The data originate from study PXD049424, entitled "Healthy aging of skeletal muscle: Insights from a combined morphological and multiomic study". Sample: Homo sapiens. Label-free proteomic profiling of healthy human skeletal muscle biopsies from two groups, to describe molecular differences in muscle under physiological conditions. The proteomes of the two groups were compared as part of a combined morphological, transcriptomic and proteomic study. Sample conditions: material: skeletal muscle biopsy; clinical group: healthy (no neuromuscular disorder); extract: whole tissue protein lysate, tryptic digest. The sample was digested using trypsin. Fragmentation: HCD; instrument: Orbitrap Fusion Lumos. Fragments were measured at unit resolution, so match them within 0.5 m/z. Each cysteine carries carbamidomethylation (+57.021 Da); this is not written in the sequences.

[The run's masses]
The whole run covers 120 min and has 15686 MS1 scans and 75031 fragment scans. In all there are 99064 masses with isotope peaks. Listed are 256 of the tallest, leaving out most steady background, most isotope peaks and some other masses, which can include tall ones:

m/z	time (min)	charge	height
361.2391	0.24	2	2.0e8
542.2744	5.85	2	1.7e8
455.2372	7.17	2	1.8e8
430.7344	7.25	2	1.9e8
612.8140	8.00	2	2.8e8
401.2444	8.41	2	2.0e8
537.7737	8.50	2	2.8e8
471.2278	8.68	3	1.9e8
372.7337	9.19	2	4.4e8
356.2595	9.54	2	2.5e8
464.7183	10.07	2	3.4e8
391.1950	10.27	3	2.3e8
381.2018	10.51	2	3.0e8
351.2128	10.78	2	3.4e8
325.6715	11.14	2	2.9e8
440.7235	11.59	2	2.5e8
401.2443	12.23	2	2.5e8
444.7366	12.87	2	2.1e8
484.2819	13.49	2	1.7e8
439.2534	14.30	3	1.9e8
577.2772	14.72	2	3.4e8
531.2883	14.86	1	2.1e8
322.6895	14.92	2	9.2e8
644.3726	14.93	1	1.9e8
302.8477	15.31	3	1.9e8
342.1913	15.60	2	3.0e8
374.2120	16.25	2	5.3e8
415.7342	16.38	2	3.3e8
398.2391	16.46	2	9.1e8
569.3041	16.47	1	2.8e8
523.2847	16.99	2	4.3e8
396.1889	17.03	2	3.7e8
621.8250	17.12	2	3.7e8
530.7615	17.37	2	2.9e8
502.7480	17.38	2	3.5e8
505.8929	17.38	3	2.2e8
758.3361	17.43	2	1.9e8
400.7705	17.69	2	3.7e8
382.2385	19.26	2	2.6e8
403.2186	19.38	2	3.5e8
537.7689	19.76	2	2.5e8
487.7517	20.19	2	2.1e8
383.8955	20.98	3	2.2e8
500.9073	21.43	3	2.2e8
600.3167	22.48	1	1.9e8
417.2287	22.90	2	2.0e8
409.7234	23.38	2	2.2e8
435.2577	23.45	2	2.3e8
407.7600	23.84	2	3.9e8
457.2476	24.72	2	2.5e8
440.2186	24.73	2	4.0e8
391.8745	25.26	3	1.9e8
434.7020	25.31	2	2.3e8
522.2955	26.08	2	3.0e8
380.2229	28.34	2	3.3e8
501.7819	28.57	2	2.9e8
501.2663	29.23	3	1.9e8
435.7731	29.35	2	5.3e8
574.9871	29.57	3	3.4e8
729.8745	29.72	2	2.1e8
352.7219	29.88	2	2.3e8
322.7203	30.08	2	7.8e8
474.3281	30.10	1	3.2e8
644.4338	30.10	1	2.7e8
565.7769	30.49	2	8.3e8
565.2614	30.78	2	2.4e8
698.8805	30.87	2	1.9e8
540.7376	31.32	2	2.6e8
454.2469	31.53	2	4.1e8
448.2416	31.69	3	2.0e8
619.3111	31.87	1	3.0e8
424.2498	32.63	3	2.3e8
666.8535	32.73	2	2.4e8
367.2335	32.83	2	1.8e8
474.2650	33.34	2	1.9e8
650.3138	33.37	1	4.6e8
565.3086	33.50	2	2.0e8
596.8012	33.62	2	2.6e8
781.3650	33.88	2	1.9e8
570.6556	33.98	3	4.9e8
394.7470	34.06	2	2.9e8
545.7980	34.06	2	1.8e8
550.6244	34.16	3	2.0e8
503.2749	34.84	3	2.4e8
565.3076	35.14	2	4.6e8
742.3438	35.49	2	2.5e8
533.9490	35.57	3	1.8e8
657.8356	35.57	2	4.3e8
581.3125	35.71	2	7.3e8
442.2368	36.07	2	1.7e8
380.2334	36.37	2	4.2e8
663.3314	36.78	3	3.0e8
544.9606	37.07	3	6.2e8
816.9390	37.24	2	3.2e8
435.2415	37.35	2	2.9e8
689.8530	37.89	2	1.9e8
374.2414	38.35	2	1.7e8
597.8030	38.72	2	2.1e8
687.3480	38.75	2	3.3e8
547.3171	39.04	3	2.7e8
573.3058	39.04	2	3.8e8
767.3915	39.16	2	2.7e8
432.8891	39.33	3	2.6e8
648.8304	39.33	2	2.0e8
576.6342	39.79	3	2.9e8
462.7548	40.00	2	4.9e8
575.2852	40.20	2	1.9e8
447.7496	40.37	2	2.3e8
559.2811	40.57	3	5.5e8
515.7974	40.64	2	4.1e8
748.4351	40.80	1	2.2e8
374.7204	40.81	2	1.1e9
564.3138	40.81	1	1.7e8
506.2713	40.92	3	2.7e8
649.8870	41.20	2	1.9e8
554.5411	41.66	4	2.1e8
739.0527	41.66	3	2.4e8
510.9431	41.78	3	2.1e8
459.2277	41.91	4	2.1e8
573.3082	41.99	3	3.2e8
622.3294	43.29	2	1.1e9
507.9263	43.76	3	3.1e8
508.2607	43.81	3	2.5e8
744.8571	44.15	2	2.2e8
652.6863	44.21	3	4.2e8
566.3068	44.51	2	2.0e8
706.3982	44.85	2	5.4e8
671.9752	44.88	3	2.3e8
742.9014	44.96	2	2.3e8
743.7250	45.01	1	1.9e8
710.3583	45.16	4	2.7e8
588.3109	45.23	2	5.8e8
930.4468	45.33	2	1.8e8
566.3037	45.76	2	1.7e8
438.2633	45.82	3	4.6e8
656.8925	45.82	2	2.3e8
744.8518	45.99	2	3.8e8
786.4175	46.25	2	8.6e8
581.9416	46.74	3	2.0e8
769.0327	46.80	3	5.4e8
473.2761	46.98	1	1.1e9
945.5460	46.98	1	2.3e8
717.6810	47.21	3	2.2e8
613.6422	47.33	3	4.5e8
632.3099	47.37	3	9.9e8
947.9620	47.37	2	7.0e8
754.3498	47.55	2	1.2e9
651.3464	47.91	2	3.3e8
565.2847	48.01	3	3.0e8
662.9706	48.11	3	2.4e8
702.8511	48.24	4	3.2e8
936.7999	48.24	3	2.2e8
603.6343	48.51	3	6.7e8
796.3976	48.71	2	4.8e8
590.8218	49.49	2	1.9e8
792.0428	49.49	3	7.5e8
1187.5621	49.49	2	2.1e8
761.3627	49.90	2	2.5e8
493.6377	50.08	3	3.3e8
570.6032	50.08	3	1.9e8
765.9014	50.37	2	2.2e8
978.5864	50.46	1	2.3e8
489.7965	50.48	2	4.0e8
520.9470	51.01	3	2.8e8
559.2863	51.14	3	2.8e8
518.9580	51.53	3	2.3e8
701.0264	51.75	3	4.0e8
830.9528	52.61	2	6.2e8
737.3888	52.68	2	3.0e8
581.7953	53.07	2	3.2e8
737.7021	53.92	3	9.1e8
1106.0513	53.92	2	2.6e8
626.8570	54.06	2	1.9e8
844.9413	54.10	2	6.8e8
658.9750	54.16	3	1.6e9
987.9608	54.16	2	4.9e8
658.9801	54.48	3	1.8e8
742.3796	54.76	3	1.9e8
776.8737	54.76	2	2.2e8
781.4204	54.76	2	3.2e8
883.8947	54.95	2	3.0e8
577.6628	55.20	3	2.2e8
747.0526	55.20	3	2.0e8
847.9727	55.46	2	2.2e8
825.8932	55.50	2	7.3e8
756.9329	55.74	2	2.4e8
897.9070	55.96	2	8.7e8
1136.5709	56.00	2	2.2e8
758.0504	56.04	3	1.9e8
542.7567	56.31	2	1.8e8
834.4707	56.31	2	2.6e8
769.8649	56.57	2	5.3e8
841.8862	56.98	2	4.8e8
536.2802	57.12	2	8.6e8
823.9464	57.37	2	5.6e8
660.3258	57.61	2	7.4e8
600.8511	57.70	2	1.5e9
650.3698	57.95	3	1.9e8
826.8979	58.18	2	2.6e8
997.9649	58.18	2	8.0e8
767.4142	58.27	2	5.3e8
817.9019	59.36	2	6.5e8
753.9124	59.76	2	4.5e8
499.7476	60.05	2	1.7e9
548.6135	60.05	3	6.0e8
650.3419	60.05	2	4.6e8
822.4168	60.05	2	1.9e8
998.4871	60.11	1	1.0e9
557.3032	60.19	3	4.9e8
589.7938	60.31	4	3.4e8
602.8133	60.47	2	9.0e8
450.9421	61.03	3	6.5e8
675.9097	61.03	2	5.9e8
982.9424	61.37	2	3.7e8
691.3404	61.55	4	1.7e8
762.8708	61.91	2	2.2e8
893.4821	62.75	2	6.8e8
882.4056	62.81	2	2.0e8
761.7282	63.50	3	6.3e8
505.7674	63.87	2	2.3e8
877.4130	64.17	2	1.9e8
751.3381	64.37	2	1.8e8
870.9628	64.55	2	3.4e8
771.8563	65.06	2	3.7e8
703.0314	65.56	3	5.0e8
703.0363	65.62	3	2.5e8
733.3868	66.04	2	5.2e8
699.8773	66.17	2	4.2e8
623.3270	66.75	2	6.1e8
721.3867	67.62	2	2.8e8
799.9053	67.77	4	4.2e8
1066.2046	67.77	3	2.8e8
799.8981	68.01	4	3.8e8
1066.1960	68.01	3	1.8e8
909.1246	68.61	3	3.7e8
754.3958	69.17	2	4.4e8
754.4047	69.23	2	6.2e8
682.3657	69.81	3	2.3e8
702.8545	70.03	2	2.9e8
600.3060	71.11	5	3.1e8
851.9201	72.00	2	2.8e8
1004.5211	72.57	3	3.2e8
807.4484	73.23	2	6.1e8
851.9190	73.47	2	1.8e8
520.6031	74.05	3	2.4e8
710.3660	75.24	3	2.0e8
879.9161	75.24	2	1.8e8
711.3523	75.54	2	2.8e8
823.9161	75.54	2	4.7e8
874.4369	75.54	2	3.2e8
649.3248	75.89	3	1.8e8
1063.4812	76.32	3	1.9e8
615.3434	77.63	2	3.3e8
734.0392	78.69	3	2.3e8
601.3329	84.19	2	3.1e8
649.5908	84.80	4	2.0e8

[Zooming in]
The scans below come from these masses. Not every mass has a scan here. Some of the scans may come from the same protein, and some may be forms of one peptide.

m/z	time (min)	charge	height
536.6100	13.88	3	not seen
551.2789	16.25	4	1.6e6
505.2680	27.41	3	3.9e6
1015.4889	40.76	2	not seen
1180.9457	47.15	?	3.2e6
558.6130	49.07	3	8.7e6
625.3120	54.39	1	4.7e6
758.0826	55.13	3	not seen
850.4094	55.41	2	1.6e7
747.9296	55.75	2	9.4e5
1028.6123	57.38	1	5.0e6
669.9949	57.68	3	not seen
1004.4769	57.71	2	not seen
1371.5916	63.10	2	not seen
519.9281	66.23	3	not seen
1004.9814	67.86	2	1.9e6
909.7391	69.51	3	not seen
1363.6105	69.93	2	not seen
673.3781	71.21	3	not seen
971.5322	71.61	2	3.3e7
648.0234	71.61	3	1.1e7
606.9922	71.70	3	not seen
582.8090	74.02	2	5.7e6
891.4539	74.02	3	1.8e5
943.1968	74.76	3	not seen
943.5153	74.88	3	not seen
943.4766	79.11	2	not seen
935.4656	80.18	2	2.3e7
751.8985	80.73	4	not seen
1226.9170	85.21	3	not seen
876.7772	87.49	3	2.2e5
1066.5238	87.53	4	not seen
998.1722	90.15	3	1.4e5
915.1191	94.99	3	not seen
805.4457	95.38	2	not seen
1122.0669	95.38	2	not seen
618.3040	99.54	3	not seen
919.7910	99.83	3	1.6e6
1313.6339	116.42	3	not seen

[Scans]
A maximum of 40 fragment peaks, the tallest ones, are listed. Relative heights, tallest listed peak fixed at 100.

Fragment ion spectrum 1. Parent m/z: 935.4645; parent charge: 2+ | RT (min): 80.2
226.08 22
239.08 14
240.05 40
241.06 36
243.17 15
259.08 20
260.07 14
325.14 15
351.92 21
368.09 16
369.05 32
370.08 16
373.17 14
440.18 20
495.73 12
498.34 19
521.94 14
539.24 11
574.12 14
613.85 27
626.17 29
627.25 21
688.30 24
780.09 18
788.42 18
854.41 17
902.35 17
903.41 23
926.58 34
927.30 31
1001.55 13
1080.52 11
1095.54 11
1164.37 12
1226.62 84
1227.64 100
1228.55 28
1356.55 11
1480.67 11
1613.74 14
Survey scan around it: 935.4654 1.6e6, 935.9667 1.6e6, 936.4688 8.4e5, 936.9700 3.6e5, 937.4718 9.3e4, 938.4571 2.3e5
Sequence: QQEEEPQVDVWELLK (0.99)
Matched peaks: 373.17 [y3] | 688.30 [y5] | 902.35 [y7] | 1001.55 [y8] | 1226.62 [y10] | 613.85 [y10^2] | 1613.74 [y13] | 243.17 [y2-NH3] | 239.08 [b2-H2O] | 240.05 [b2-NH3] | 368.09 [b3-H2O] | 369.05 [b3-NH3] | 626.17 [b5-H2O] | 1164.37 [b10-H2O] | 1480.67 [b12-NH3] | 926.58 [precursor-H2O^2] | 927.30 [precursor-NH3^2]

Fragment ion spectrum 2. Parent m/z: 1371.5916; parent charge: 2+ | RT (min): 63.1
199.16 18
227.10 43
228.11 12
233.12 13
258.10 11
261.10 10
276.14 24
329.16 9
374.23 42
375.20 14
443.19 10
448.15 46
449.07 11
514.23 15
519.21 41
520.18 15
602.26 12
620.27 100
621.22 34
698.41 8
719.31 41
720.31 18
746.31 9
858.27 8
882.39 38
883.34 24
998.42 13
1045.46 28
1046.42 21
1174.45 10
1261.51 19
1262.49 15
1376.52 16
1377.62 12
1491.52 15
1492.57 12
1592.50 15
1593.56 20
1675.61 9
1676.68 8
Sequence: ILFINNCQM(+15.99)TDDSEYYVTAGDEK (0.90)
Matched peaks: 276.14 [y2] | 448.15 [y4] | 519.21 [y5] | 620.27 [y6] | 719.31 [y7] | 882.39 [y8] | 1045.46 [y9] | 1174.45 [y10] | 1261.51 [y11] | 1376.52 [y12] | 1491.52 [y13] | 746.31 [y13^2] | 1592.50 [y14] | 227.10 [b2] | 374.23 [b3] | 258.10 [y2-H2O] | 602.26 [y6-H2O] | 698.41 [b6-NH3] | 858.27 [b7-NH3] | 199.16 [a2] | 375.20 [b3 iso1] | 449.07 [y4 iso1] | 520.18 [y5 iso1] | 621.22 [y6 iso1] | 720.31 [y7 iso1] | 883.34 [y8 iso1] | 1046.42 [y9 iso1] | 1262.49 [y11 iso1] | 1377.62 [y12 iso1] | 1492.57 [y13 iso1]

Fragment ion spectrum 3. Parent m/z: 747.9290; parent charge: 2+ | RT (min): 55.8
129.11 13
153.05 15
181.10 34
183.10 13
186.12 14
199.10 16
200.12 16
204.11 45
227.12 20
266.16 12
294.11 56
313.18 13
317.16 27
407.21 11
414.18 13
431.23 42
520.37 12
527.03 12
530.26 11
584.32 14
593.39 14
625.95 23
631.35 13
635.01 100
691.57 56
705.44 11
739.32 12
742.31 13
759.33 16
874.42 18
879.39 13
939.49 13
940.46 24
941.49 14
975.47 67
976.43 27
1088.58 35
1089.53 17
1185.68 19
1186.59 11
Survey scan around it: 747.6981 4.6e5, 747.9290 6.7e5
Sequence: ILT(-18.01)PLTDQTVNLGK (0.90)
Matched peaks: 204.11 [y2] | 317.16 [y3] | 431.23 [y4] | 530.26 [y5] | 631.35 [y6] | 759.33 [y7] | 874.42 [y8] | 975.47 [y9] | 1088.58 [y10] | 1185.68 [y11] | 635.01 [y12^2] | 691.57 [y13^2] | 227.12 [b2] | 407.21 [b4] | 520.37 [b5] | 129.11 [y1-H2O] | 186.12 [y2-H2O] | 414.18 [y4-NH3] | 742.31 [y7-NH3] | 584.32 [y11-H2O^2] | 625.95 [y12-H2O^2] | 199.10 [a2] | 593.39 [a6 or y11^2] | 976.43 [y9 iso1] | 1089.53 [y10 iso1] | 1186.59 [y11 iso1]

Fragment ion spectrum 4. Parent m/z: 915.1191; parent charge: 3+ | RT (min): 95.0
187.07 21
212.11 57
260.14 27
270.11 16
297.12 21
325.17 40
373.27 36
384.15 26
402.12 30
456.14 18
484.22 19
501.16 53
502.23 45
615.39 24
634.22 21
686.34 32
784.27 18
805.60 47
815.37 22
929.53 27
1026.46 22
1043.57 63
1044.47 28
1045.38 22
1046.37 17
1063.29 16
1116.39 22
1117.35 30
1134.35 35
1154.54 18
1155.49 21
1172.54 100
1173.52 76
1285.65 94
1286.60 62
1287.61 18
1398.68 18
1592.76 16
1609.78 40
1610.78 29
Sequence: DATNVGDEGGFAPNILENNEALELLK (0.99)
Matched peaks: 260.14 [y2] | 373.27 [y3] | 502.23 [y4] | 615.39 [y5] | 686.34 [y6] | 815.37 [y7] | 929.53 [y8] | 1043.57 [y9] | 1172.54 [y10] | 1285.65 [y11] | 1398.68 [y12] | 1609.78 [y14] | 805.60 [y14^2] | 187.07 [b2] | 402.12 [b4] | 501.16 [b5] | 1063.29 [b11] | 1134.35 [b12] | 1026.46 [y9-NH3] | 1154.54 [y10-H2O] | 1155.49 [y10-NH3] | 1592.76 [y14-NH3] | 270.11 [b3-H2O] | 384.15 [b4-H2O] | 784.27 [b8-H2O] | 1116.39 [b12-H2O] | 1117.35 [b12-NH3] | 484.22 [y4-H2O or b5-NH3] | 1044.47 [y9 iso1] | 1173.52 [y10 iso1] | 1286.60 [y11 iso1] | 1610.78 [y14 iso1]

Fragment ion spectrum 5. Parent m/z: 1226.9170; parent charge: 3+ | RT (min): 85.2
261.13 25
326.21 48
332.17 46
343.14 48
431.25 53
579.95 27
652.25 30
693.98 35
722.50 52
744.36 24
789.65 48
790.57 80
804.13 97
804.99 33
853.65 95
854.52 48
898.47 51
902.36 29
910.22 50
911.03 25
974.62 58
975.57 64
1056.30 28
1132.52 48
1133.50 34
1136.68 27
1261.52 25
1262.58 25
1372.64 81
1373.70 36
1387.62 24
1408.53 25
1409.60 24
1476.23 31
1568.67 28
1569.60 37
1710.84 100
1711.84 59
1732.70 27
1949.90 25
Sequence: WRPPDHIGAAGLDGYVLEYCFEGTEDWIVANK (0.99)
Matched peaks: 261.13 [y2] | 332.17 [y3] | 431.25 [y4] | 1132.52 [y10] | 1568.67 [y13] | 343.14 [b2] | 652.25 [b5] | 902.36 [b7] | 579.95 [b11^2] | 693.98 [b13^2] | 722.50 [b14^2] | 804.13 [b15^2] | 853.65 [b16^2] | 910.22 [b17^2] | 974.62 [b18^2] | 1056.30 [b19^2] | 1261.52 [y11 or y21^2] | 1408.53 [y12 or b25-H2O^2] | 1133.50 [y10 iso1]

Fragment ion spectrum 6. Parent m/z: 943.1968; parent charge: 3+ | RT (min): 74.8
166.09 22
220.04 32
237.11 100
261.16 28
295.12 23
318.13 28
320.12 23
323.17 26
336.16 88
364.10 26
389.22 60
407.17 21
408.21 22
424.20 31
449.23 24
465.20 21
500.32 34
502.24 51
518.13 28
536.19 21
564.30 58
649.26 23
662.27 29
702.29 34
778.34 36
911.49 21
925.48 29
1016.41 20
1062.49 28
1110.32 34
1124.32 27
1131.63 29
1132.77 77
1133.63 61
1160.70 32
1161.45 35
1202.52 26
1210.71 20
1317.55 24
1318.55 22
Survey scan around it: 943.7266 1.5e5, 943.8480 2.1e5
Sequence: VHVIDPPKIILDGLDADNTVTVIAGNK (0.90)
Matched peaks: 261.16 [y2] | 318.13 [y3] | 389.22 [y4] | 502.24 [y5] | 702.29 [y7] | 1016.41 [y10] | 1131.63 [y11] | 1202.52 [y12] | 1317.55 [y13] | 1132.77 [y22^2] | 237.11 [b2] | 336.16 [b3] | 449.23 [b4] | 564.30 [b5] | 500.32 [b9^2] | 1318.55 [y13 iso1]

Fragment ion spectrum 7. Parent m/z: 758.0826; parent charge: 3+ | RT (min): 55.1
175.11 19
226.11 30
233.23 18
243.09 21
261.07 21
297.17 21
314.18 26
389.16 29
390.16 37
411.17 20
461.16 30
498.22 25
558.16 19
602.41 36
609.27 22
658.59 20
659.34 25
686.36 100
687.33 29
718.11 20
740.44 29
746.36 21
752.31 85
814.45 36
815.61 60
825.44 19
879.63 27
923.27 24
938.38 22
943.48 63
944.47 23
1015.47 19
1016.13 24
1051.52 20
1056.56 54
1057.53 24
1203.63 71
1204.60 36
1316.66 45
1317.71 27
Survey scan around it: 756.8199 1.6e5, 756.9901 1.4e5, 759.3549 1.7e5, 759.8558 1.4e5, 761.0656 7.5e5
Sequence: QNANSQLSILFIEKPQGGTVK (0.99)
Matched peaks: 461.16 [y5] | 686.36 [y7] | 814.45 [y8] | 943.48 [y9] | 1056.56 [y10] | 1203.63 [y11] | 602.41 [y11^2] | 1316.66 [y12] | 659.34 [y12^2] | 815.61 [y15^2] | 879.63 [y16^2] | 923.27 [y17^2] | 1015.47 [y19^2] | 243.09 [b2] | 314.18 [b3] | 609.27 [b11^2] | 297.17 [b3-NH3] | 411.17 [b4-NH3] | 498.22 [b5-NH3] | 825.44 [b8-H2O] | 938.38 [b9-H2O] | 1051.52 [b10-H2O] | 752.31 [precursor-H2O^3] | 687.33 [y7 iso1] | 944.47 [y9 iso1] | 1057.53 [y10 iso1] | 1204.60 [y11 iso1] | 1317.71 [y12 iso1]

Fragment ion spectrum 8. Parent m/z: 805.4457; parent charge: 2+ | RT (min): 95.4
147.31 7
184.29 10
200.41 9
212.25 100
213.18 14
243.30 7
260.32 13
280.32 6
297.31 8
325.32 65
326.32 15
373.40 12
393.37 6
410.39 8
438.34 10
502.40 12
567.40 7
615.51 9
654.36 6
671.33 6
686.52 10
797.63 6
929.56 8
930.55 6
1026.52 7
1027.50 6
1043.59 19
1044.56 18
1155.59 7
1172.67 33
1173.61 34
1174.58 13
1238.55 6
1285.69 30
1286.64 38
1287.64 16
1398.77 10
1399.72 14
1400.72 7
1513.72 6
Relative to scan 4, the neutral mass is about 1133.46 Da lighter. Recurring here: that scan's y4, y5, y6, y8, y9, y10, y11 and y12.
Sequence: PNILENNEALELLK (0.99)
Matched peaks: 147.31 [y1] | 260.32 [y2] | 373.40 [y3] | 502.40 [y4] | 615.51 [y5] | 686.52 [y6] | 929.56 [y8] | 1043.59 [y9] | 1172.67 [y10] | 1285.69 [y11] | 1398.77 [y12] | 212.25 [b2] | 325.32 [b3] | 438.34 [b4] | 567.40 [b5] | 243.30 [y2-NH3] | 797.63 [y7-H2O] | 1026.52 [y9-NH3] | 1155.59 [y10-NH3] | 184.29 [a2] | 297.31 [a3] | 410.39 [a4] | 930.55 [y8 iso1] | 1027.50 [y9-NH3 iso1]

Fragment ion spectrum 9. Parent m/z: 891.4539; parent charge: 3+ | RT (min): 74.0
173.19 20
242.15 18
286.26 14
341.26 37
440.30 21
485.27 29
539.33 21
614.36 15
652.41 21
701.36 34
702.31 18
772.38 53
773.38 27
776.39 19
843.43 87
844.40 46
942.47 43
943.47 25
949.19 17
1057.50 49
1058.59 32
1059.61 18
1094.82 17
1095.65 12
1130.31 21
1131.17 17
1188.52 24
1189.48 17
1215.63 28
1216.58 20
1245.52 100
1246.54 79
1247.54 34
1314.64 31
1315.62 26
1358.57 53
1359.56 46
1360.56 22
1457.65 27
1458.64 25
Sequence: TAIQAAGYPDKVVIGMDVAASEFYR (0.99)
Matched peaks: 614.36 [y4] | 701.36 [y5] | 772.38 [y6] | 843.43 [y7] | 942.47 [y8] | 1057.50 [y9] | 1188.52 [y10] | 1245.52 [y11] | 1358.57 [y12] | 1457.65 [y13] | 949.19 [y17^2] | 1130.31 [y21^2] | 173.19 [b2] | 286.26 [b3] | 776.39 [b8] | 1215.63 [b12] | 1314.64 [b13] | 539.33 [b6-NH3] | 485.27 [y3 or b5] | 1094.82 [y20^2 or b22^2] | 702.31 [y5 iso1] | 773.38 [y6 iso1] | 844.40 [y7 iso1] | 943.47 [y8 iso1] | 1058.59 [y9 iso1] | 1189.48 [y10 iso1] | 1216.58 [b12 iso1] | 1246.54 [y11 iso1] | 1315.62 [b13 iso1] | 1359.56 [y12 iso1] | 1458.64 [y13 iso1]

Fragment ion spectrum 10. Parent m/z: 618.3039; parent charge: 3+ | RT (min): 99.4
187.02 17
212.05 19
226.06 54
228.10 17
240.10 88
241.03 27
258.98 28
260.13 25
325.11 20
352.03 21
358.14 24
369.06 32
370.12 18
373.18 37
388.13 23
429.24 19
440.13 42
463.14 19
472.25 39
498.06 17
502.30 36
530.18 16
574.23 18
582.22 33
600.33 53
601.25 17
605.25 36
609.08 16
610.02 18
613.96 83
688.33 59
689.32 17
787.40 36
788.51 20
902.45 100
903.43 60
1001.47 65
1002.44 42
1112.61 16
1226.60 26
Against scan 1, the neutral mass is about 17.02 Da lighter. Recurring here: that scan's y3, y5, y7, y8, y10 and y10^2.
Sequence: (-17.03)-QQEEEPQVDVWELLK (0.99)
Matched peaks: 260.13 [y2] | 373.18 [y3] | 187.02 [y3^2] | 502.30 [y4] | 688.33 [y5] | 787.40 [y6] | 902.45 [y7] | 1001.47 [y8] | 1226.60 [y10] | 613.96 [y10^2] | 240.10 [b2] | 369.06 [b3] | 498.06 [b4] | 352.03 [b3-NH3] | 609.08 [b5-H2O] | 574.23 [b10-H2O^2] | 212.05 [a2] | 689.32 [y5 iso1] | 788.51 [y6 iso1] | 903.43 [y7 iso1] | 1002.44 [y8 iso1]

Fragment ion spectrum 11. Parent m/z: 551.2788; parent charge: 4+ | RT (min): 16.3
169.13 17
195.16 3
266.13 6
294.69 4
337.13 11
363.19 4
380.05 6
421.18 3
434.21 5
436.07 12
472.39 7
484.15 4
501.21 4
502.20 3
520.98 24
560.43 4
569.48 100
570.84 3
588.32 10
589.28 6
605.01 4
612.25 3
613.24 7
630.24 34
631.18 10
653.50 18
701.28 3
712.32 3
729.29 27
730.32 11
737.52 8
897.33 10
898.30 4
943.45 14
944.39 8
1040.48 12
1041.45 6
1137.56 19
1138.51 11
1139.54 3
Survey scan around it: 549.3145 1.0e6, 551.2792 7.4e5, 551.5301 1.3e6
Sequence: KEENEVPAPAPPPEEPSKEK (0.90)
Matched peaks: 588.32 [y5] | 294.69 [y5^2] | 943.45 [y8] | 472.39 [y8^2] | 1040.48 [y9] | 520.98 [y9^2] | 1137.56 [y10] | 569.48 [y10^2] | 605.01 [y11^2] | 653.50 [y12^2] | 436.07 [y12^3] | 737.52 [y14^2] | 501.21 [b4] | 729.29 [b6] | 897.33 [b8] | 560.43 [y10-H2O^2] | 484.15 [b4-NH3] | 612.25 [b5-H2O] | 613.24 [b5-NH3] | 712.32 [b6-NH3] | 701.28 [a6] | 630.24 [b5 or b12^2] | 730.32 [b6 iso1] | 898.30 [b8 iso1] | 944.39 [y8 iso1] | 1041.45 [y9 iso1] | 1138.51 [y10 iso1]

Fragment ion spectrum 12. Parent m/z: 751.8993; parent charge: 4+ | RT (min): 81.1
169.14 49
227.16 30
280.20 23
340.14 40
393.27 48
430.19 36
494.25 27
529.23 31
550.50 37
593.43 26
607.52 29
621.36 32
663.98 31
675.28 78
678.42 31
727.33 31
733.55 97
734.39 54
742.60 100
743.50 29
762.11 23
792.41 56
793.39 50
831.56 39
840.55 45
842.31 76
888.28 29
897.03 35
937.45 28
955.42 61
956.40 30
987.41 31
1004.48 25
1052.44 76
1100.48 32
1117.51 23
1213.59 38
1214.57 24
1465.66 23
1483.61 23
Sequence: unidentified

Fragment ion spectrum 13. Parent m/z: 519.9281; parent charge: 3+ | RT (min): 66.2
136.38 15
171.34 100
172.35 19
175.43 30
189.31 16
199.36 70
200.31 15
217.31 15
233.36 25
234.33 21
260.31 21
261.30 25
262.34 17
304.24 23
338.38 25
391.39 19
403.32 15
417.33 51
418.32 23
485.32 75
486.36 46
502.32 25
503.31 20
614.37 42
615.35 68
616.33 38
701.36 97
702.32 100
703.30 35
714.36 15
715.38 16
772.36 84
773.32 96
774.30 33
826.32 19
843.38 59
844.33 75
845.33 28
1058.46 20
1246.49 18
Sequence: VVIGMDVAASEFYR with an M+1 precursor (0.75)
Matched peaks: 175.43 [y1] | 338.38 [y2] | 485.32 [y3] | 614.37 [y4] | 701.36 [y5] | 772.36 [y6] | 843.38 [y7] | 199.36 [b2] | 615.35 [b6] | 714.36 [b7] | 171.34 [a2] | 136.38 [imm. Y]

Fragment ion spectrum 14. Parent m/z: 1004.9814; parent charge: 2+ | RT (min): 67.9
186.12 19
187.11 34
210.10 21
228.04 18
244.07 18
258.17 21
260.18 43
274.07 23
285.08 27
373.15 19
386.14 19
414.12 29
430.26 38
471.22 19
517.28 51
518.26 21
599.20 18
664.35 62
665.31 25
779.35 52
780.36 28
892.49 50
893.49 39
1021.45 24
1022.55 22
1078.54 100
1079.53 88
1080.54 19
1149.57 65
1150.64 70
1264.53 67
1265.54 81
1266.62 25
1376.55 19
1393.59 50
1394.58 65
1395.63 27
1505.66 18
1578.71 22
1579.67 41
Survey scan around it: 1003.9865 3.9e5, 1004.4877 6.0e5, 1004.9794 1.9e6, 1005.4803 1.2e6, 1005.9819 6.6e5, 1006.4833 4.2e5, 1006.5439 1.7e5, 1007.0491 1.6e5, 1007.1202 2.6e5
Sequence: R(+0.98)SGEGQEDAGELDFSGLLK (0.99)
Matched peaks: 260.18 [y2] | 373.15 [y3] | 430.26 [y4] | 517.28 [y5] | 664.35 [y6] | 779.35 [y7] | 892.49 [y8] | 1021.45 [y9] | 1078.54 [y10] | 1149.57 [y11] | 1264.53 [y12] | 1393.59 [y13] | 1578.71 [y15] | 1579.67 [b15] | 1376.55 [y13-NH3] | 228.04 [b2-NH3] | 285.08 [b3-NH3] | 414.12 [b4-NH3] | 471.22 [b5-NH3] | 599.20 [b6-NH3] | 274.07 [a3] | 518.26 [y5 iso1] | 665.31 [y6 iso1] | 780.36 [y7 iso1]

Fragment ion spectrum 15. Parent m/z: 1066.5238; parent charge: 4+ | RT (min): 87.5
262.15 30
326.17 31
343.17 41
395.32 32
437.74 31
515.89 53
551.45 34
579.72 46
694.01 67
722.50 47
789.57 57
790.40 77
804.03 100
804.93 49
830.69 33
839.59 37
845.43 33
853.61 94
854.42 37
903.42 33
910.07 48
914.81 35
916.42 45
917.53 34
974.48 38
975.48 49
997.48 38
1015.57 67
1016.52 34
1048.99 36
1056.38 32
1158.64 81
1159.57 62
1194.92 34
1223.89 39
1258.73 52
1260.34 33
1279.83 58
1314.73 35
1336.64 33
Against scan 5, this peptide measures about 584.34 Da heavier. Recurring here: that scan's b2, b11^2, b13^2, b14^2, b15^2, b17^2, b18^2 and b19^2. Moved by the same mass: that scan's y2 to 845.43 (y7 here), y3 to 916.42 (y8 here), y4 to 1015.57 (y9 here).
Sequence: WRPPDHIGAAGLDGYVLEYCFEGTEDWIVANKDLIDK (0.90)
Matched peaks: 262.15 [y2] | 845.43 [y7] | 916.42 [y8] | 1015.57 [y9] | 1314.73 [y11] | 1279.83 [y21^2] | 343.17 [b2] | 395.32 [b6^2] | 515.89 [b9^2] | 551.45 [b10^2] | 579.72 [b11^2] | 694.01 [b13^2] | 722.50 [b14^2] | 804.03 [b15^2] | 910.07 [b17^2] | 974.48 [b18^2] | 1056.38 [b19^2] | 853.61 [b16^2 or y21^3] | 1158.64 [b11 or y19^2] | 1016.52 [y9 iso1]

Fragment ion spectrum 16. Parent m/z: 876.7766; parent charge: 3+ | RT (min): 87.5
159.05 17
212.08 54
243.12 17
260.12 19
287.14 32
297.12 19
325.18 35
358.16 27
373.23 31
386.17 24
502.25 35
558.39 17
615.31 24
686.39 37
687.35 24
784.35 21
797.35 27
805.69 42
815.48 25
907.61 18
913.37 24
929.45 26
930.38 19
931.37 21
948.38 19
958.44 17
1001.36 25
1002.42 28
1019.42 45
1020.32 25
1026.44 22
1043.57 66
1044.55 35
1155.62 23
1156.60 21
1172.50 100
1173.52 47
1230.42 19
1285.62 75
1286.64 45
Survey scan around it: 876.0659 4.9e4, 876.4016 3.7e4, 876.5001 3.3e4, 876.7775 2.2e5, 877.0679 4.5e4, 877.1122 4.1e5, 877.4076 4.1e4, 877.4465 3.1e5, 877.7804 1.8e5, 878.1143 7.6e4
Relative to scan 4, the neutral mass is about 115.03 Da lighter. The peaks in common include scan 4's y5, y6, y7, y8, y9, y10, y11 and y14^2. Shifted by that mass: scan 4's b4 to 287.14 (b3 here), b5 to 386.17 (b4 here), b11 to 948.38 (b10 here), b12 to 1019.42 (b11 here).
Sequence: ATNVGDEGGFAPNILENNEALELLK (0.99)
Matched peaks: 260.12 [y2] | 373.23 [y3] | 502.25 [y4] | 615.31 [y5] | 686.39 [y6] | 815.48 [y7] | 929.45 [y8] | 1043.57 [y9] | 1172.50 [y10] | 1285.62 [y11] | 805.69 [y14^2] | 287.14 [b3] | 386.17 [b4] | 948.38 [b10] | 1019.42 [b11] | 1230.42 [b13] | 907.61 [b18^2] | 243.12 [y2-NH3] | 1026.44 [y9-NH3] | 1155.62 [y10-NH3] | 931.37 [b10-NH3] | 1001.36 [b11-H2O] | 1002.42 [b11-NH3] | 358.16 [a4] | 784.35 [b16-H2O^2 or b9-NH3] | 797.35 [y7-H2O or y14-NH3^2] | 1020.32 [b11 iso1] | 1044.55 [y9 iso1] | 1156.60 [y10-NH3 iso1] | 1173.52 [y10 iso1] | 1286.64 [y11 iso1]

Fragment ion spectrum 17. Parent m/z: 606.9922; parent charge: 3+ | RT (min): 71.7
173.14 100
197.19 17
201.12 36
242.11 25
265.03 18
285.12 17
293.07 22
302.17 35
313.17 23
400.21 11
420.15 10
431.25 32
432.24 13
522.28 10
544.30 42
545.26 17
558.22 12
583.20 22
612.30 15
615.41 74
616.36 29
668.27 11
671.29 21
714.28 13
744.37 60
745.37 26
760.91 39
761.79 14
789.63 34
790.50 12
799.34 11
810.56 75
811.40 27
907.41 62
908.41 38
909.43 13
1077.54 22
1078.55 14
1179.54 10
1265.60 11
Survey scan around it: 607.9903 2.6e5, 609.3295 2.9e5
Sequence: AAVPSGASTGIYEALELR(+14.02) (0.75); AAVPSGASTGIYEALE(+14.02)LR (0.15)
Matched peaks for the first candidate: 302.17 [y2] | 431.25 [y3] | 544.30 [y4] | 615.41 [y5] | 744.37 [y6] | 907.41 [y7] | 1077.54 [y9] | 1265.60 [y11] | 789.63 [y15^2] | 242.11 [b3] | 799.34 [b10] | 400.21 [b10^2] | 285.12 [y2-NH3] | 545.26 [y4 iso1] | 616.36 [y5 iso1] | 745.37 [y6 iso1] | 908.41 [y7 iso1] | 1078.55 [y9 iso1]

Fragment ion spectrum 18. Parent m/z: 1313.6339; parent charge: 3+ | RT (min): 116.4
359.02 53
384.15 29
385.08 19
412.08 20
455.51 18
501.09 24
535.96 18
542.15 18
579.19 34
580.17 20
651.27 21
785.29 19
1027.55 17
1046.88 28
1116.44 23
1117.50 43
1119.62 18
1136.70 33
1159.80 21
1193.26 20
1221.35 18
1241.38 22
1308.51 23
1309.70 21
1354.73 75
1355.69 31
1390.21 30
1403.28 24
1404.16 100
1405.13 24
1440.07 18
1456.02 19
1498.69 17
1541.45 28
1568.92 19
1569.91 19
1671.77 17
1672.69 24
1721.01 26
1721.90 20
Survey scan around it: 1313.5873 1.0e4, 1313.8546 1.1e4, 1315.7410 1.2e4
Sequence: DATNVGDEGGFAPNILENNEALELLKT(+79.97)AIQAAGYPDK (0.45); DATNVGDEGGFAPNILENNEALELLKTAIQAAGY(+79.97)PDK (0.30)
Matched peaks for the first candidate: 359.02 [y3] | 579.19 [y5] | 1241.38 [y22^2] | 1354.73 [y24^2] | 1403.28 [y25^2] | 1027.55 [y28^3] | 501.09 [b5] | 1390.21 [y26-H3PO4^2] | 384.15 [b4-H2O] | 1440.07 [b28-H3PO4^2] | 1671.77 [b32-H2O^2] | 785.29 [b8-NH3 or y14^2] | 1116.44 [y11-H3PO4 or b12-H2O] | 1568.92 [y14 or y29^2]

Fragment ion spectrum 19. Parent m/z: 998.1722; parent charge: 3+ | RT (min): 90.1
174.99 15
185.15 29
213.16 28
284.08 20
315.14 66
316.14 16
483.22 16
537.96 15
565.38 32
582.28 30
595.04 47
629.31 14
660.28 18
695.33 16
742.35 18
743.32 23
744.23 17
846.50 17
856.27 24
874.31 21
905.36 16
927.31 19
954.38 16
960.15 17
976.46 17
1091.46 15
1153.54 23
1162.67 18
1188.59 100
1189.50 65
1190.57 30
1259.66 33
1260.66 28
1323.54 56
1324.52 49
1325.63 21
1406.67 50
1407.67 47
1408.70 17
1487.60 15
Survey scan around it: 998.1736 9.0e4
Sequence: unknown

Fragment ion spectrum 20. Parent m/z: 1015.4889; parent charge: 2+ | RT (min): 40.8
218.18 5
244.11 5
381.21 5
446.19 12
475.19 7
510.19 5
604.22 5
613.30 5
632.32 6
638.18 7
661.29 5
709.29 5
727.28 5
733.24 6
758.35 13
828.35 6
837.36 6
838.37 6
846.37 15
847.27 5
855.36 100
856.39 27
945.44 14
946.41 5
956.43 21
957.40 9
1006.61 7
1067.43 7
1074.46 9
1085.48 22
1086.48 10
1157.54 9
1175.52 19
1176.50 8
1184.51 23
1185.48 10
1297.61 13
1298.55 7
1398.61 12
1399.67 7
Sequence: KDSDWTLVETPPGEEQAK (0.99)
Matched peaks: 218.18 [y2] | 475.19 [y4] | 661.29 [y6] | 758.35 [y7] | 855.36 [y8] | 956.43 [y9] | 1085.48 [y10] | 1184.51 [y11] | 1297.61 [y12] | 1398.61 [y13] | 244.11 [b2] | 446.19 [b4] | 632.32 [b5] | 733.24 [b6] | 846.37 [b7] | 945.44 [b8] | 1074.46 [b9] | 1175.52 [b10] | 837.36 [y8-H2O] | 1067.43 [y10-H2O] | 828.35 [b7-H2O] | 1157.54 [b10-H2O] | 1006.61 [precursor-H2O^2] | 847.27 [b7 iso1] | 856.39 [y8 iso1] | 946.41 [b8 iso1] | 957.40 [y9 iso1] | 1086.48 [y10 iso1] | 1176.50 [b10 iso1] | 1185.48 [y11 iso1] | 1298.55 [y12 iso1] | 1399.67 [y13 iso1]

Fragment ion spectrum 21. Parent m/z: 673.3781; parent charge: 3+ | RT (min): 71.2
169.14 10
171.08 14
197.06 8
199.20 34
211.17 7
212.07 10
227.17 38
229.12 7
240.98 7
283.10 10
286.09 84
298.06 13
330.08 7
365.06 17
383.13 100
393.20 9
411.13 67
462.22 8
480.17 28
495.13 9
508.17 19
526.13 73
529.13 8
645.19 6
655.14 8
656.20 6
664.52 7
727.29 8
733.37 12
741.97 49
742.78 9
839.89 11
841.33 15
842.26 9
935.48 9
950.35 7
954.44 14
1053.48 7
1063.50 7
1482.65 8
Sequence: LILPVPAFNVINGGSHAGNK (0.90)
Matched peaks: 526.13 [y5] | 727.29 [y8] | 841.33 [y9] | 954.44 [y10] | 1053.48 [y11] | 1482.65 [y15] | 741.97 [y15^2] | 495.13 [y15^3] | 839.89 [y17^2] | 227.17 [b2] | 508.17 [y5-H2O] | 199.20 [a2] | 733.37 [y15-NH3^2 or y15-H2O^2] | 842.26 [y9 iso1]

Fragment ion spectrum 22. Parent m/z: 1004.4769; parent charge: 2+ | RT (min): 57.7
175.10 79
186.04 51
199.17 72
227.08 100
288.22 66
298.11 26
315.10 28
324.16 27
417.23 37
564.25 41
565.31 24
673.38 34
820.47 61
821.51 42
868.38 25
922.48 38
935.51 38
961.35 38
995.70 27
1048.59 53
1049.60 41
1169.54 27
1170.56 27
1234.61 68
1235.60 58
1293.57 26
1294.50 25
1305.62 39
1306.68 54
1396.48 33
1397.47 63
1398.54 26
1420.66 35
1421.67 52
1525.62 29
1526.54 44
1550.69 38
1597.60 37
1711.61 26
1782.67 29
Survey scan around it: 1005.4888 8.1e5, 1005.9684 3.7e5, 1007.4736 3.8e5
Sequence: SGEGQEDAGELDFSGLLKR (0.90)
Matched peaks: 175.10 [y1] | 673.38 [y6] | 820.47 [y7] | 935.51 [y8] | 1048.59 [y9] | 1234.61 [y11] | 1305.62 [y12] | 1420.66 [y13] | 868.38 [y16^2] | 961.35 [y18^2] | 1170.56 [b12-H2O] | 995.70 [precursor-H2O^2] | 1049.60 [y9 iso1] | 1235.60 [y11 iso1]

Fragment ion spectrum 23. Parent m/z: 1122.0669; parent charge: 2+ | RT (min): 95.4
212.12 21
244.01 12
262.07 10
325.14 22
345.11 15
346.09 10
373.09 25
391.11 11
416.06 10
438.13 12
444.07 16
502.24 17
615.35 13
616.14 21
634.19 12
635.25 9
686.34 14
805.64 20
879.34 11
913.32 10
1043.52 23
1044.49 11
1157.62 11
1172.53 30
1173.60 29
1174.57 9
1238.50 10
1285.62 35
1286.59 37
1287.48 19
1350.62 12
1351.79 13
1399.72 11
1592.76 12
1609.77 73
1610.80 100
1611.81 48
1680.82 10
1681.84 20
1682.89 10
Relative to scan 16, the neutral mass is about 385.19 Da lighter. Recurring here: that scan's y3, y4, y5, y6, y9, y10, y11 and y14^2. Moved by the same mass: scan 16's b11 to 634.19 (b7 here).
Sequence: GDEGGFAPNILENNEALELLK (0.99)
Matched peaks: 373.09 [y3] | 502.24 [y4] | 615.35 [y5] | 686.34 [y6] | 1043.52 [y9] | 1172.53 [y10] | 1285.62 [y11] | 1609.77 [y14] | 805.64 [y14^2] | 1680.82 [y15] | 416.06 [b5] | 634.19 [b7] | 1592.76 [y14-NH3] | 616.14 [b7-H2O] | 1044.49 [y9 iso1]

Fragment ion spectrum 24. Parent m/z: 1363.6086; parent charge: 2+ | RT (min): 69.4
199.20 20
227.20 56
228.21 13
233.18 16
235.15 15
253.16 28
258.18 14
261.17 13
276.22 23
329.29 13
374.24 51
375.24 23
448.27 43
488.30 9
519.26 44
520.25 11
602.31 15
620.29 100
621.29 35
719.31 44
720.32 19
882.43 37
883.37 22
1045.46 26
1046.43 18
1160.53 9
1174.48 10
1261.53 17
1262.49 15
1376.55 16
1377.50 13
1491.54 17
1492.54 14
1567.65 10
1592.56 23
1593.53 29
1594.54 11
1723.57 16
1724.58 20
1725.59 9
Against scan 2, this peptide measures about 15.97 Da lighter. Shared peaks include scan 2's y7, y8, y9, y10, y11, y12, y13 and y14.
Sequence: ILFINNCQMTDDSEYYVTAGDEK (0.99)
Matched peaks: 276.22 [y2] | 448.27 [y4] | 519.26 [y5] | 620.29 [y6] | 719.31 [y7] | 882.43 [y8] | 1045.46 [y9] | 1174.48 [y10] | 1261.53 [y11] | 1376.55 [y12] | 1491.54 [y13] | 1592.56 [y14] | 1723.57 [y15] | 227.20 [b2] | 374.24 [b3] | 258.18 [y2-H2O] | 602.31 [y6-H2O] | 199.20 [a2] | 520.25 [y5 iso1] | 621.29 [y6 iso1] | 720.32 [y7 iso1] | 883.37 [y8 iso1] | 1046.43 [y9 iso1] | 1262.49 [y11 iso1] | 1377.50 [y12 iso1] | 1492.54 [y13 iso1] | 1724.58 [y15 iso1]

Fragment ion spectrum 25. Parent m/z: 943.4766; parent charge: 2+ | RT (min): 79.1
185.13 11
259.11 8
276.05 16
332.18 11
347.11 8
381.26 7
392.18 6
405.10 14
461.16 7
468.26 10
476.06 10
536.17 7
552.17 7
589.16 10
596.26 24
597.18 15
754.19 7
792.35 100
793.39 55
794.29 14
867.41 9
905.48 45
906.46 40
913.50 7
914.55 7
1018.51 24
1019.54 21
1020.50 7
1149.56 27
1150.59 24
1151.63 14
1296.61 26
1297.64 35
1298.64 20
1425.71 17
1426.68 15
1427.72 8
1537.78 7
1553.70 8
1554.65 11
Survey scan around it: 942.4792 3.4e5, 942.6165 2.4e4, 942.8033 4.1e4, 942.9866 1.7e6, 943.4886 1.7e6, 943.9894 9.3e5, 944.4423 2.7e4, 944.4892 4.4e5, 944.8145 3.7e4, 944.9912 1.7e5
Sequence: LAM(+15.99)Q(+0.98)EFMILPVGASSFK (0.25); LAM(+15.99)QEFMILPVGASSFK with an M+1 precursor (0.15)
Matched peaks for the first candidate: 381.26 [y3] | 468.26 [y4] | 596.26 [y6] | 792.35 [y8] | 905.48 [y9] | 1018.51 [y10] | 1149.56 [y11] | 1296.61 [y12] | 1425.71 [y13] | 1554.65 [y14] | 185.13 [b2] | 332.18 [b3] | 461.16 [b4] | 276.05 [y2-H2O] | 1537.78 [y14-NH3] | 793.39 [y8 iso1] | 1150.59 [y11 iso1] | 1426.68 [y13 iso1]

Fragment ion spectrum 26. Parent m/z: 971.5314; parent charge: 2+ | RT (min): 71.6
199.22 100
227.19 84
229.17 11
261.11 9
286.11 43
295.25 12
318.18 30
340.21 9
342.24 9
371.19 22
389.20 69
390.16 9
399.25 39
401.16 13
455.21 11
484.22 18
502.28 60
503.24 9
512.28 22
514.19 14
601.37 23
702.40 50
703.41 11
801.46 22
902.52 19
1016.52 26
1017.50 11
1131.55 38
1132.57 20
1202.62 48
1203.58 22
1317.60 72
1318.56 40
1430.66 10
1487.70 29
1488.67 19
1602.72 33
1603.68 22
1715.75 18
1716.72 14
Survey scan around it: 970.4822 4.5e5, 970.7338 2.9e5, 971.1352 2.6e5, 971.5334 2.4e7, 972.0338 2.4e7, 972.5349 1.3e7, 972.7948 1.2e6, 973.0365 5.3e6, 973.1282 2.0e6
Relative to scan 6, the neutral mass is about 885.52 Da lighter. Recurring here: scan 6's y3, y4, y5, y7, y10, y11, y12 and y13.
Sequence: IILDGLDADNTVTVIAGNK (0.99)
Matched peaks: 261.11 [y2] | 318.18 [y3] | 389.20 [y4] | 502.28 [y5] | 601.37 [y6] | 702.40 [y7] | 801.46 [y8] | 902.52 [y9] | 1016.52 [y10] | 1131.55 [y11] | 1202.62 [y12] | 1317.60 [y13] | 1430.66 [y14] | 1487.70 [y15] | 1602.72 [y16] | 1715.75 [y17] | 227.19 [b2] | 340.21 [b3] | 455.21 [b4] | 512.28 [b5] | 371.19 [y4-H2O] | 199.22 [a2] | 484.22 [y5-H2O or a5] | 390.16 [y4 iso1] | 503.24 [y5 iso1] | 703.41 [y7 iso1] | 1017.50 [y10 iso1] | 1132.57 [y11 iso1] | 1203.58 [y12 iso1] | 1318.56 [y13 iso1] | 1488.67 [y15 iso1] | 1603.68 [y16 iso1] | 1716.72 [y17 iso1]

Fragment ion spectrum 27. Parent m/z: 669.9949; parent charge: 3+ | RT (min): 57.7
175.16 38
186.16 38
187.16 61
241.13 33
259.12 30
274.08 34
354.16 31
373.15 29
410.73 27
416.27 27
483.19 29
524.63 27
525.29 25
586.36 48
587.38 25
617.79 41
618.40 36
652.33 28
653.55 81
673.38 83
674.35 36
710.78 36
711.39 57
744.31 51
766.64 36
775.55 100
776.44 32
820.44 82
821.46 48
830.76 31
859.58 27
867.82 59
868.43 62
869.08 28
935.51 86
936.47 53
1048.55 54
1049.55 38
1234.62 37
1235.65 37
The same neutral mass as scan 22, at another charge and at about the same time. Shared peaks include scan 22's y1, y6, y7, y8, y9, y11 and y16^2.
Sequence: SGEGQEDAGELDFSGLLKR (0.99)
Matched peaks: 175.16 [y1] | 416.27 [y3] | 586.36 [y5] | 673.38 [y6] | 820.44 [y7] | 410.73 [y7^2] | 935.51 [y8] | 1048.55 [y9] | 524.63 [y9^2] | 1234.62 [y11] | 617.79 [y11^2] | 653.55 [y12^2] | 710.78 [y13^2] | 775.55 [y14^2] | 868.43 [y16^2] | 274.08 [b3] | 587.38 [y5 iso1] | 674.35 [y6 iso1] | 821.46 [y7 iso1] | 936.47 [y8 iso1] | 1049.55 [y9 iso1]

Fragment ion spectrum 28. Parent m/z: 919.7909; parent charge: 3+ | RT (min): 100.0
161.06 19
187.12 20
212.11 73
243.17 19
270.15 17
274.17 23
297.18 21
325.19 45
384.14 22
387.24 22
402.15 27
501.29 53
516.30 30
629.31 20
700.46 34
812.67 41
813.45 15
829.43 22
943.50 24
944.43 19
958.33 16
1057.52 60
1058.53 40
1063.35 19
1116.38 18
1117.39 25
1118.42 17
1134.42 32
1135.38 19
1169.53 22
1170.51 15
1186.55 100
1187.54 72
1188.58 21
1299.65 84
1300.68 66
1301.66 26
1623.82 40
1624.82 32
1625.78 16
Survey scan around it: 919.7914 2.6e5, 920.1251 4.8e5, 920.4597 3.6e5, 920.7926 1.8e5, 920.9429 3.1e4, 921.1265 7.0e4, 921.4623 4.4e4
Sequence: no confident match

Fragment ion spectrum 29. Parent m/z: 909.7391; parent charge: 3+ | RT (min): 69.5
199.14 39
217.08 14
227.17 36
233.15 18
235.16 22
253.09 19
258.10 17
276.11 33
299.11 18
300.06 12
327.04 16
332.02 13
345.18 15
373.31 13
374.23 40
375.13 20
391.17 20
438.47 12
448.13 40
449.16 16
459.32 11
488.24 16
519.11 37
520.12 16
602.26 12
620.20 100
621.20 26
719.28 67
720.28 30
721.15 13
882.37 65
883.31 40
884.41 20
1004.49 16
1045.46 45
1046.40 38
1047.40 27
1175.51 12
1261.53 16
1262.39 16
Sequence: ILFINNCQMTDDSEYYVTAGDEK with an M+1 precursor (0.80)
Matched peaks: 276.11 [y2] | 391.17 [y3] | 448.13 [y4] | 519.11 [y5] | 620.20 [y6] | 719.28 [y7] | 882.37 [y8] | 1045.46 [y9] | 1261.53 [y11] | 227.17 [b2] | 374.23 [b3] | 1004.49 [b16^2] | 258.10 [y2-H2O] | 602.26 [y6-H2O] | 199.14 [a2] | 459.32 [a4] | 449.16 [y4 iso1] | 520.12 [y5 iso1] | 621.20 [y6 iso1] | 720.28 [y7 iso1] | 883.31 [y8 iso1] | 1262.39 [y11 iso1]

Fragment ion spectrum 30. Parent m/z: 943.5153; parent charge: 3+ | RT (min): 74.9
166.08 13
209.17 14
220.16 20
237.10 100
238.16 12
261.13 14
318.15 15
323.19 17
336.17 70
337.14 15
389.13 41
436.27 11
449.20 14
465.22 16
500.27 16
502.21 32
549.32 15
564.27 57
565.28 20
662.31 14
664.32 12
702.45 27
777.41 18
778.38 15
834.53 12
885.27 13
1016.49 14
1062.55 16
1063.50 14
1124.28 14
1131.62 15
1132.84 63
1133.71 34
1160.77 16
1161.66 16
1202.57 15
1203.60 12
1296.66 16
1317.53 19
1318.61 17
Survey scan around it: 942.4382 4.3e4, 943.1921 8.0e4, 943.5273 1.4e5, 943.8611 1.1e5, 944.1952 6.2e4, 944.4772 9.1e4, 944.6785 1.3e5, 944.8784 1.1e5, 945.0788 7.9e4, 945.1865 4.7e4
Sequence: VHVIDPPKIILDGLDADNTVTVIAGNK with an M+1 precursor (0.35)
Matched peaks: 261.13 [y2] | 318.15 [y3] | 389.13 [y4] | 502.21 [y5] | 702.45 [y7] | 1016.49 [y10] | 1131.62 [y11] | 1202.57 [y12] | 1317.53 [y13] | 1132.84 [y22^2] | 1296.66 [y25^2] | 237.10 [b2] | 336.17 [b3] | 449.20 [b4] | 564.27 [b5] | 500.27 [b9^2] | 209.17 [a2] | 565.28 [b5 iso1] | 1203.60 [y12 iso1] | 1318.61 [y13 iso1]

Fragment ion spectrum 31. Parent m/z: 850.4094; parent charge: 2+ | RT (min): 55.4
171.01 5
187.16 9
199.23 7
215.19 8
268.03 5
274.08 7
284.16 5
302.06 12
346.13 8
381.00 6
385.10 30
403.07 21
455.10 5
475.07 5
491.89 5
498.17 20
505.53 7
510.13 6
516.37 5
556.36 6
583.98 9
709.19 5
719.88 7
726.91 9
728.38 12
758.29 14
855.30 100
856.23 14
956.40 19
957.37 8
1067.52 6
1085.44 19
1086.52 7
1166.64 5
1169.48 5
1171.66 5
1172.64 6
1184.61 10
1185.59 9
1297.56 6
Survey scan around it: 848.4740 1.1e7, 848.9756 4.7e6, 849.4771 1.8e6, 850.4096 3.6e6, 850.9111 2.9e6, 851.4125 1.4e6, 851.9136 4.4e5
Compared with scan 20, the neutral mass is about 330.16 Da lighter. Shared peaks include that scan's y4, y7, y8, y9, y10, y11 and y12. Shifted by that mass: that scan's b5 to 302.06 (b2 here), b6 to 403.07 (b3 here), b7 to 516.37 (b4 here).
Sequence: DWTLVETPPGEEQAK (0.99)
Matched peaks: 346.13 [y3] | 475.07 [y4] | 758.29 [y7] | 855.30 [y8] | 956.40 [y9] | 1085.44 [y10] | 1184.61 [y11] | 1297.56 [y12] | 302.06 [b2] | 403.07 [b3] | 516.37 [b4] | 1067.52 [y10-H2O] | 1166.64 [y11-H2O] | 583.98 [y11-H2O^2] | 284.16 [b2-H2O] | 385.10 [b3-H2O] | 498.17 [b4-H2O] | 274.08 [a2] | 856.23 [y8 iso1] | 957.37 [y9 iso1] | 1086.52 [y10 iso1] | 1185.59 [y11 iso1]

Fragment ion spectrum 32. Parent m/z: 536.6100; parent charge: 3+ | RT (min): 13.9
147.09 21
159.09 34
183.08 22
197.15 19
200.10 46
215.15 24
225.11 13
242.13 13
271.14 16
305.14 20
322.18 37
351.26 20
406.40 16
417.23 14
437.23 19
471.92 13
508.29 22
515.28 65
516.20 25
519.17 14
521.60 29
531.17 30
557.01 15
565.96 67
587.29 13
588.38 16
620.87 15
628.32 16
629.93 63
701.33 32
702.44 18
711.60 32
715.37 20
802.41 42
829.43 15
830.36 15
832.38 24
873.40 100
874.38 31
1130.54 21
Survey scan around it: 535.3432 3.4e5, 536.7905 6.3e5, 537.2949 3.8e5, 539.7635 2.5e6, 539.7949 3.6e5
Sequence: WYKN(+0.98)GQEIRPSTK (0.95)
Matched peaks: 147.09 [y1] | 588.38 [y5] | 701.33 [y6] | 351.26 [y6^2] | 830.36 [y7] | 508.29 [y9^2] | 1130.54 [y10] | 565.96 [y10^2] | 629.93 [y11^2] | 711.60 [y12^2] | 620.87 [y11-H2O^2] | 628.32 [b10-H2O^2] | 322.18 [a2] | 159.09 [imm. W] | 702.44 [y6 iso1]

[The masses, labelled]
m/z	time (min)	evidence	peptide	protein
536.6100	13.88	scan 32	WYKN(+0.98)GQEIRPSTK	MYBPC1
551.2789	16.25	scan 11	KEENEVPAPAPPPEEPSKEK	MYBPC1
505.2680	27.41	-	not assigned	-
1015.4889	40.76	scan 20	KDSDWTLVETPPGEEQAK	a variant or close relative of MYBPC1
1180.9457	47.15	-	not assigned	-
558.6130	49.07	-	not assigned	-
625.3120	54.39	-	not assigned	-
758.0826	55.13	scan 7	QNANSQLSILFIEKPQGGTVK	MYBPC1
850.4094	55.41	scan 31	DWTLVETPPGEEQAK	MYBPC1
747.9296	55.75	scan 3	ILT(-18.01)PLTDQTVNLGK	MYBPC1
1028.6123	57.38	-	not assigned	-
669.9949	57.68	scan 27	SGEGQEDAGELDFSGLLKR	MYBPC1
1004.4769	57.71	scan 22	SGEGQEDAGELDFSGLLKR	MYBPC1
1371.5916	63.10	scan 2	ILFINNCQM(+15.99)TDDSEYYVTAGDEK	MYBPC1
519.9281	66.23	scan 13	VVIGMDVAASEFYR with an M+1 precursor (uncertain)	ENO3, if the peptide is right
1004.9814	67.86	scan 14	R(+0.98)SGEGQEDAGELDFSGLLK	MYBPC1
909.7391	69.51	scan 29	ILFINNCQMTDDSEYYVTAGDEK with an M+1 precursor (uncertain)	MYBPC1, if the peptide is right
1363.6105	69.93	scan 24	ILFINNCQMTDDSEYYVTAGDEK	MYBPC1
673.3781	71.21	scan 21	LILPVPAFNVINGGSHAGNK	ENO3 (or a close relative)
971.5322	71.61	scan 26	IILDGLDADNTVTVIAGNK	MYBPC1
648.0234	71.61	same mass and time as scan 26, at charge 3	IILDGLDADNTVTVIAGNK	MYBPC1
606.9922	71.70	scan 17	AAVPSGASTGIYEALELR(+14.02) (site uncertain)	ENO3 (or a close relative)
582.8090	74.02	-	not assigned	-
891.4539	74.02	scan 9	TAIQAAGYPDKVVIGMDVAASEFYR	ENO3
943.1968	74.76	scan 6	VHVIDPPKIILDGLDADNTVTVIAGNK	MYBPC1
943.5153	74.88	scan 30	VHVIDPPKIILDGLDADNTVTVIAGNK with an M+1 precursor (only a guess)	MYBPC1, if the peptide is right
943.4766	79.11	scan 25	LAM(+15.99)Q(+0.98)EFMILPVGASSFK (only a guess)	ENO3, if the peptide is right
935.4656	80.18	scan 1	QQEEEPQVDVWELLK	MYBPC1
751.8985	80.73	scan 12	not assigned	-
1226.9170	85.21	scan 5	WRPPDHIGAAGLDGYVLEYCFEGTEDWIVANK	a variant or close relative of MYBPC1
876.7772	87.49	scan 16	ATNVGDEGGFAPNILENNEALELLK	ENO3
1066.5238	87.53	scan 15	WRPPDHIGAAGLDGYVLEYCFEGTEDWIVANKDLIDK	a variant or close relative of MYBPC1
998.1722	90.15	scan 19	not assigned	-
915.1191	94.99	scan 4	DATNVGDEGGFAPNILENNEALELLK	ENO3
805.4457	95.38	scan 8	PNILENNEALELLK	ENO3
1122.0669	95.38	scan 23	GDEGGFAPNILENNEALELLK	ENO3
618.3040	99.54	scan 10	(-17.03)-QQEEEPQVDVWELLK	MYBPC1
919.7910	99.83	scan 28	not assigned	-
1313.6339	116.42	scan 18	DATNVGDEGGFAPNILENNEALELLKT(+79.97)AIQAAGYPDK (only a guess)	ENO3, if the peptide is right

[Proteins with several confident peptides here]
- Scans 1, 2, 3, 5, 6, 7, 10, 11, 14, 15, 20, 22, 24, 26, 27, 31 and 32: 14 peptides of Myosin-binding protein C, slow-type (MYBPC1, Q00872) or of its close relatives. Scans 29 and 30 may belong here too.
- Scans 4, 8, 9, 16, 17, 21 and 23: 7 peptides of Beta-enolase (ENO3, P13929). These scans cover residues 33-50, 143-162 and 203-253 of its 434 residues. 2 of the peptides could also come from a close relative. Scans 13, 18 and 25 may belong here too.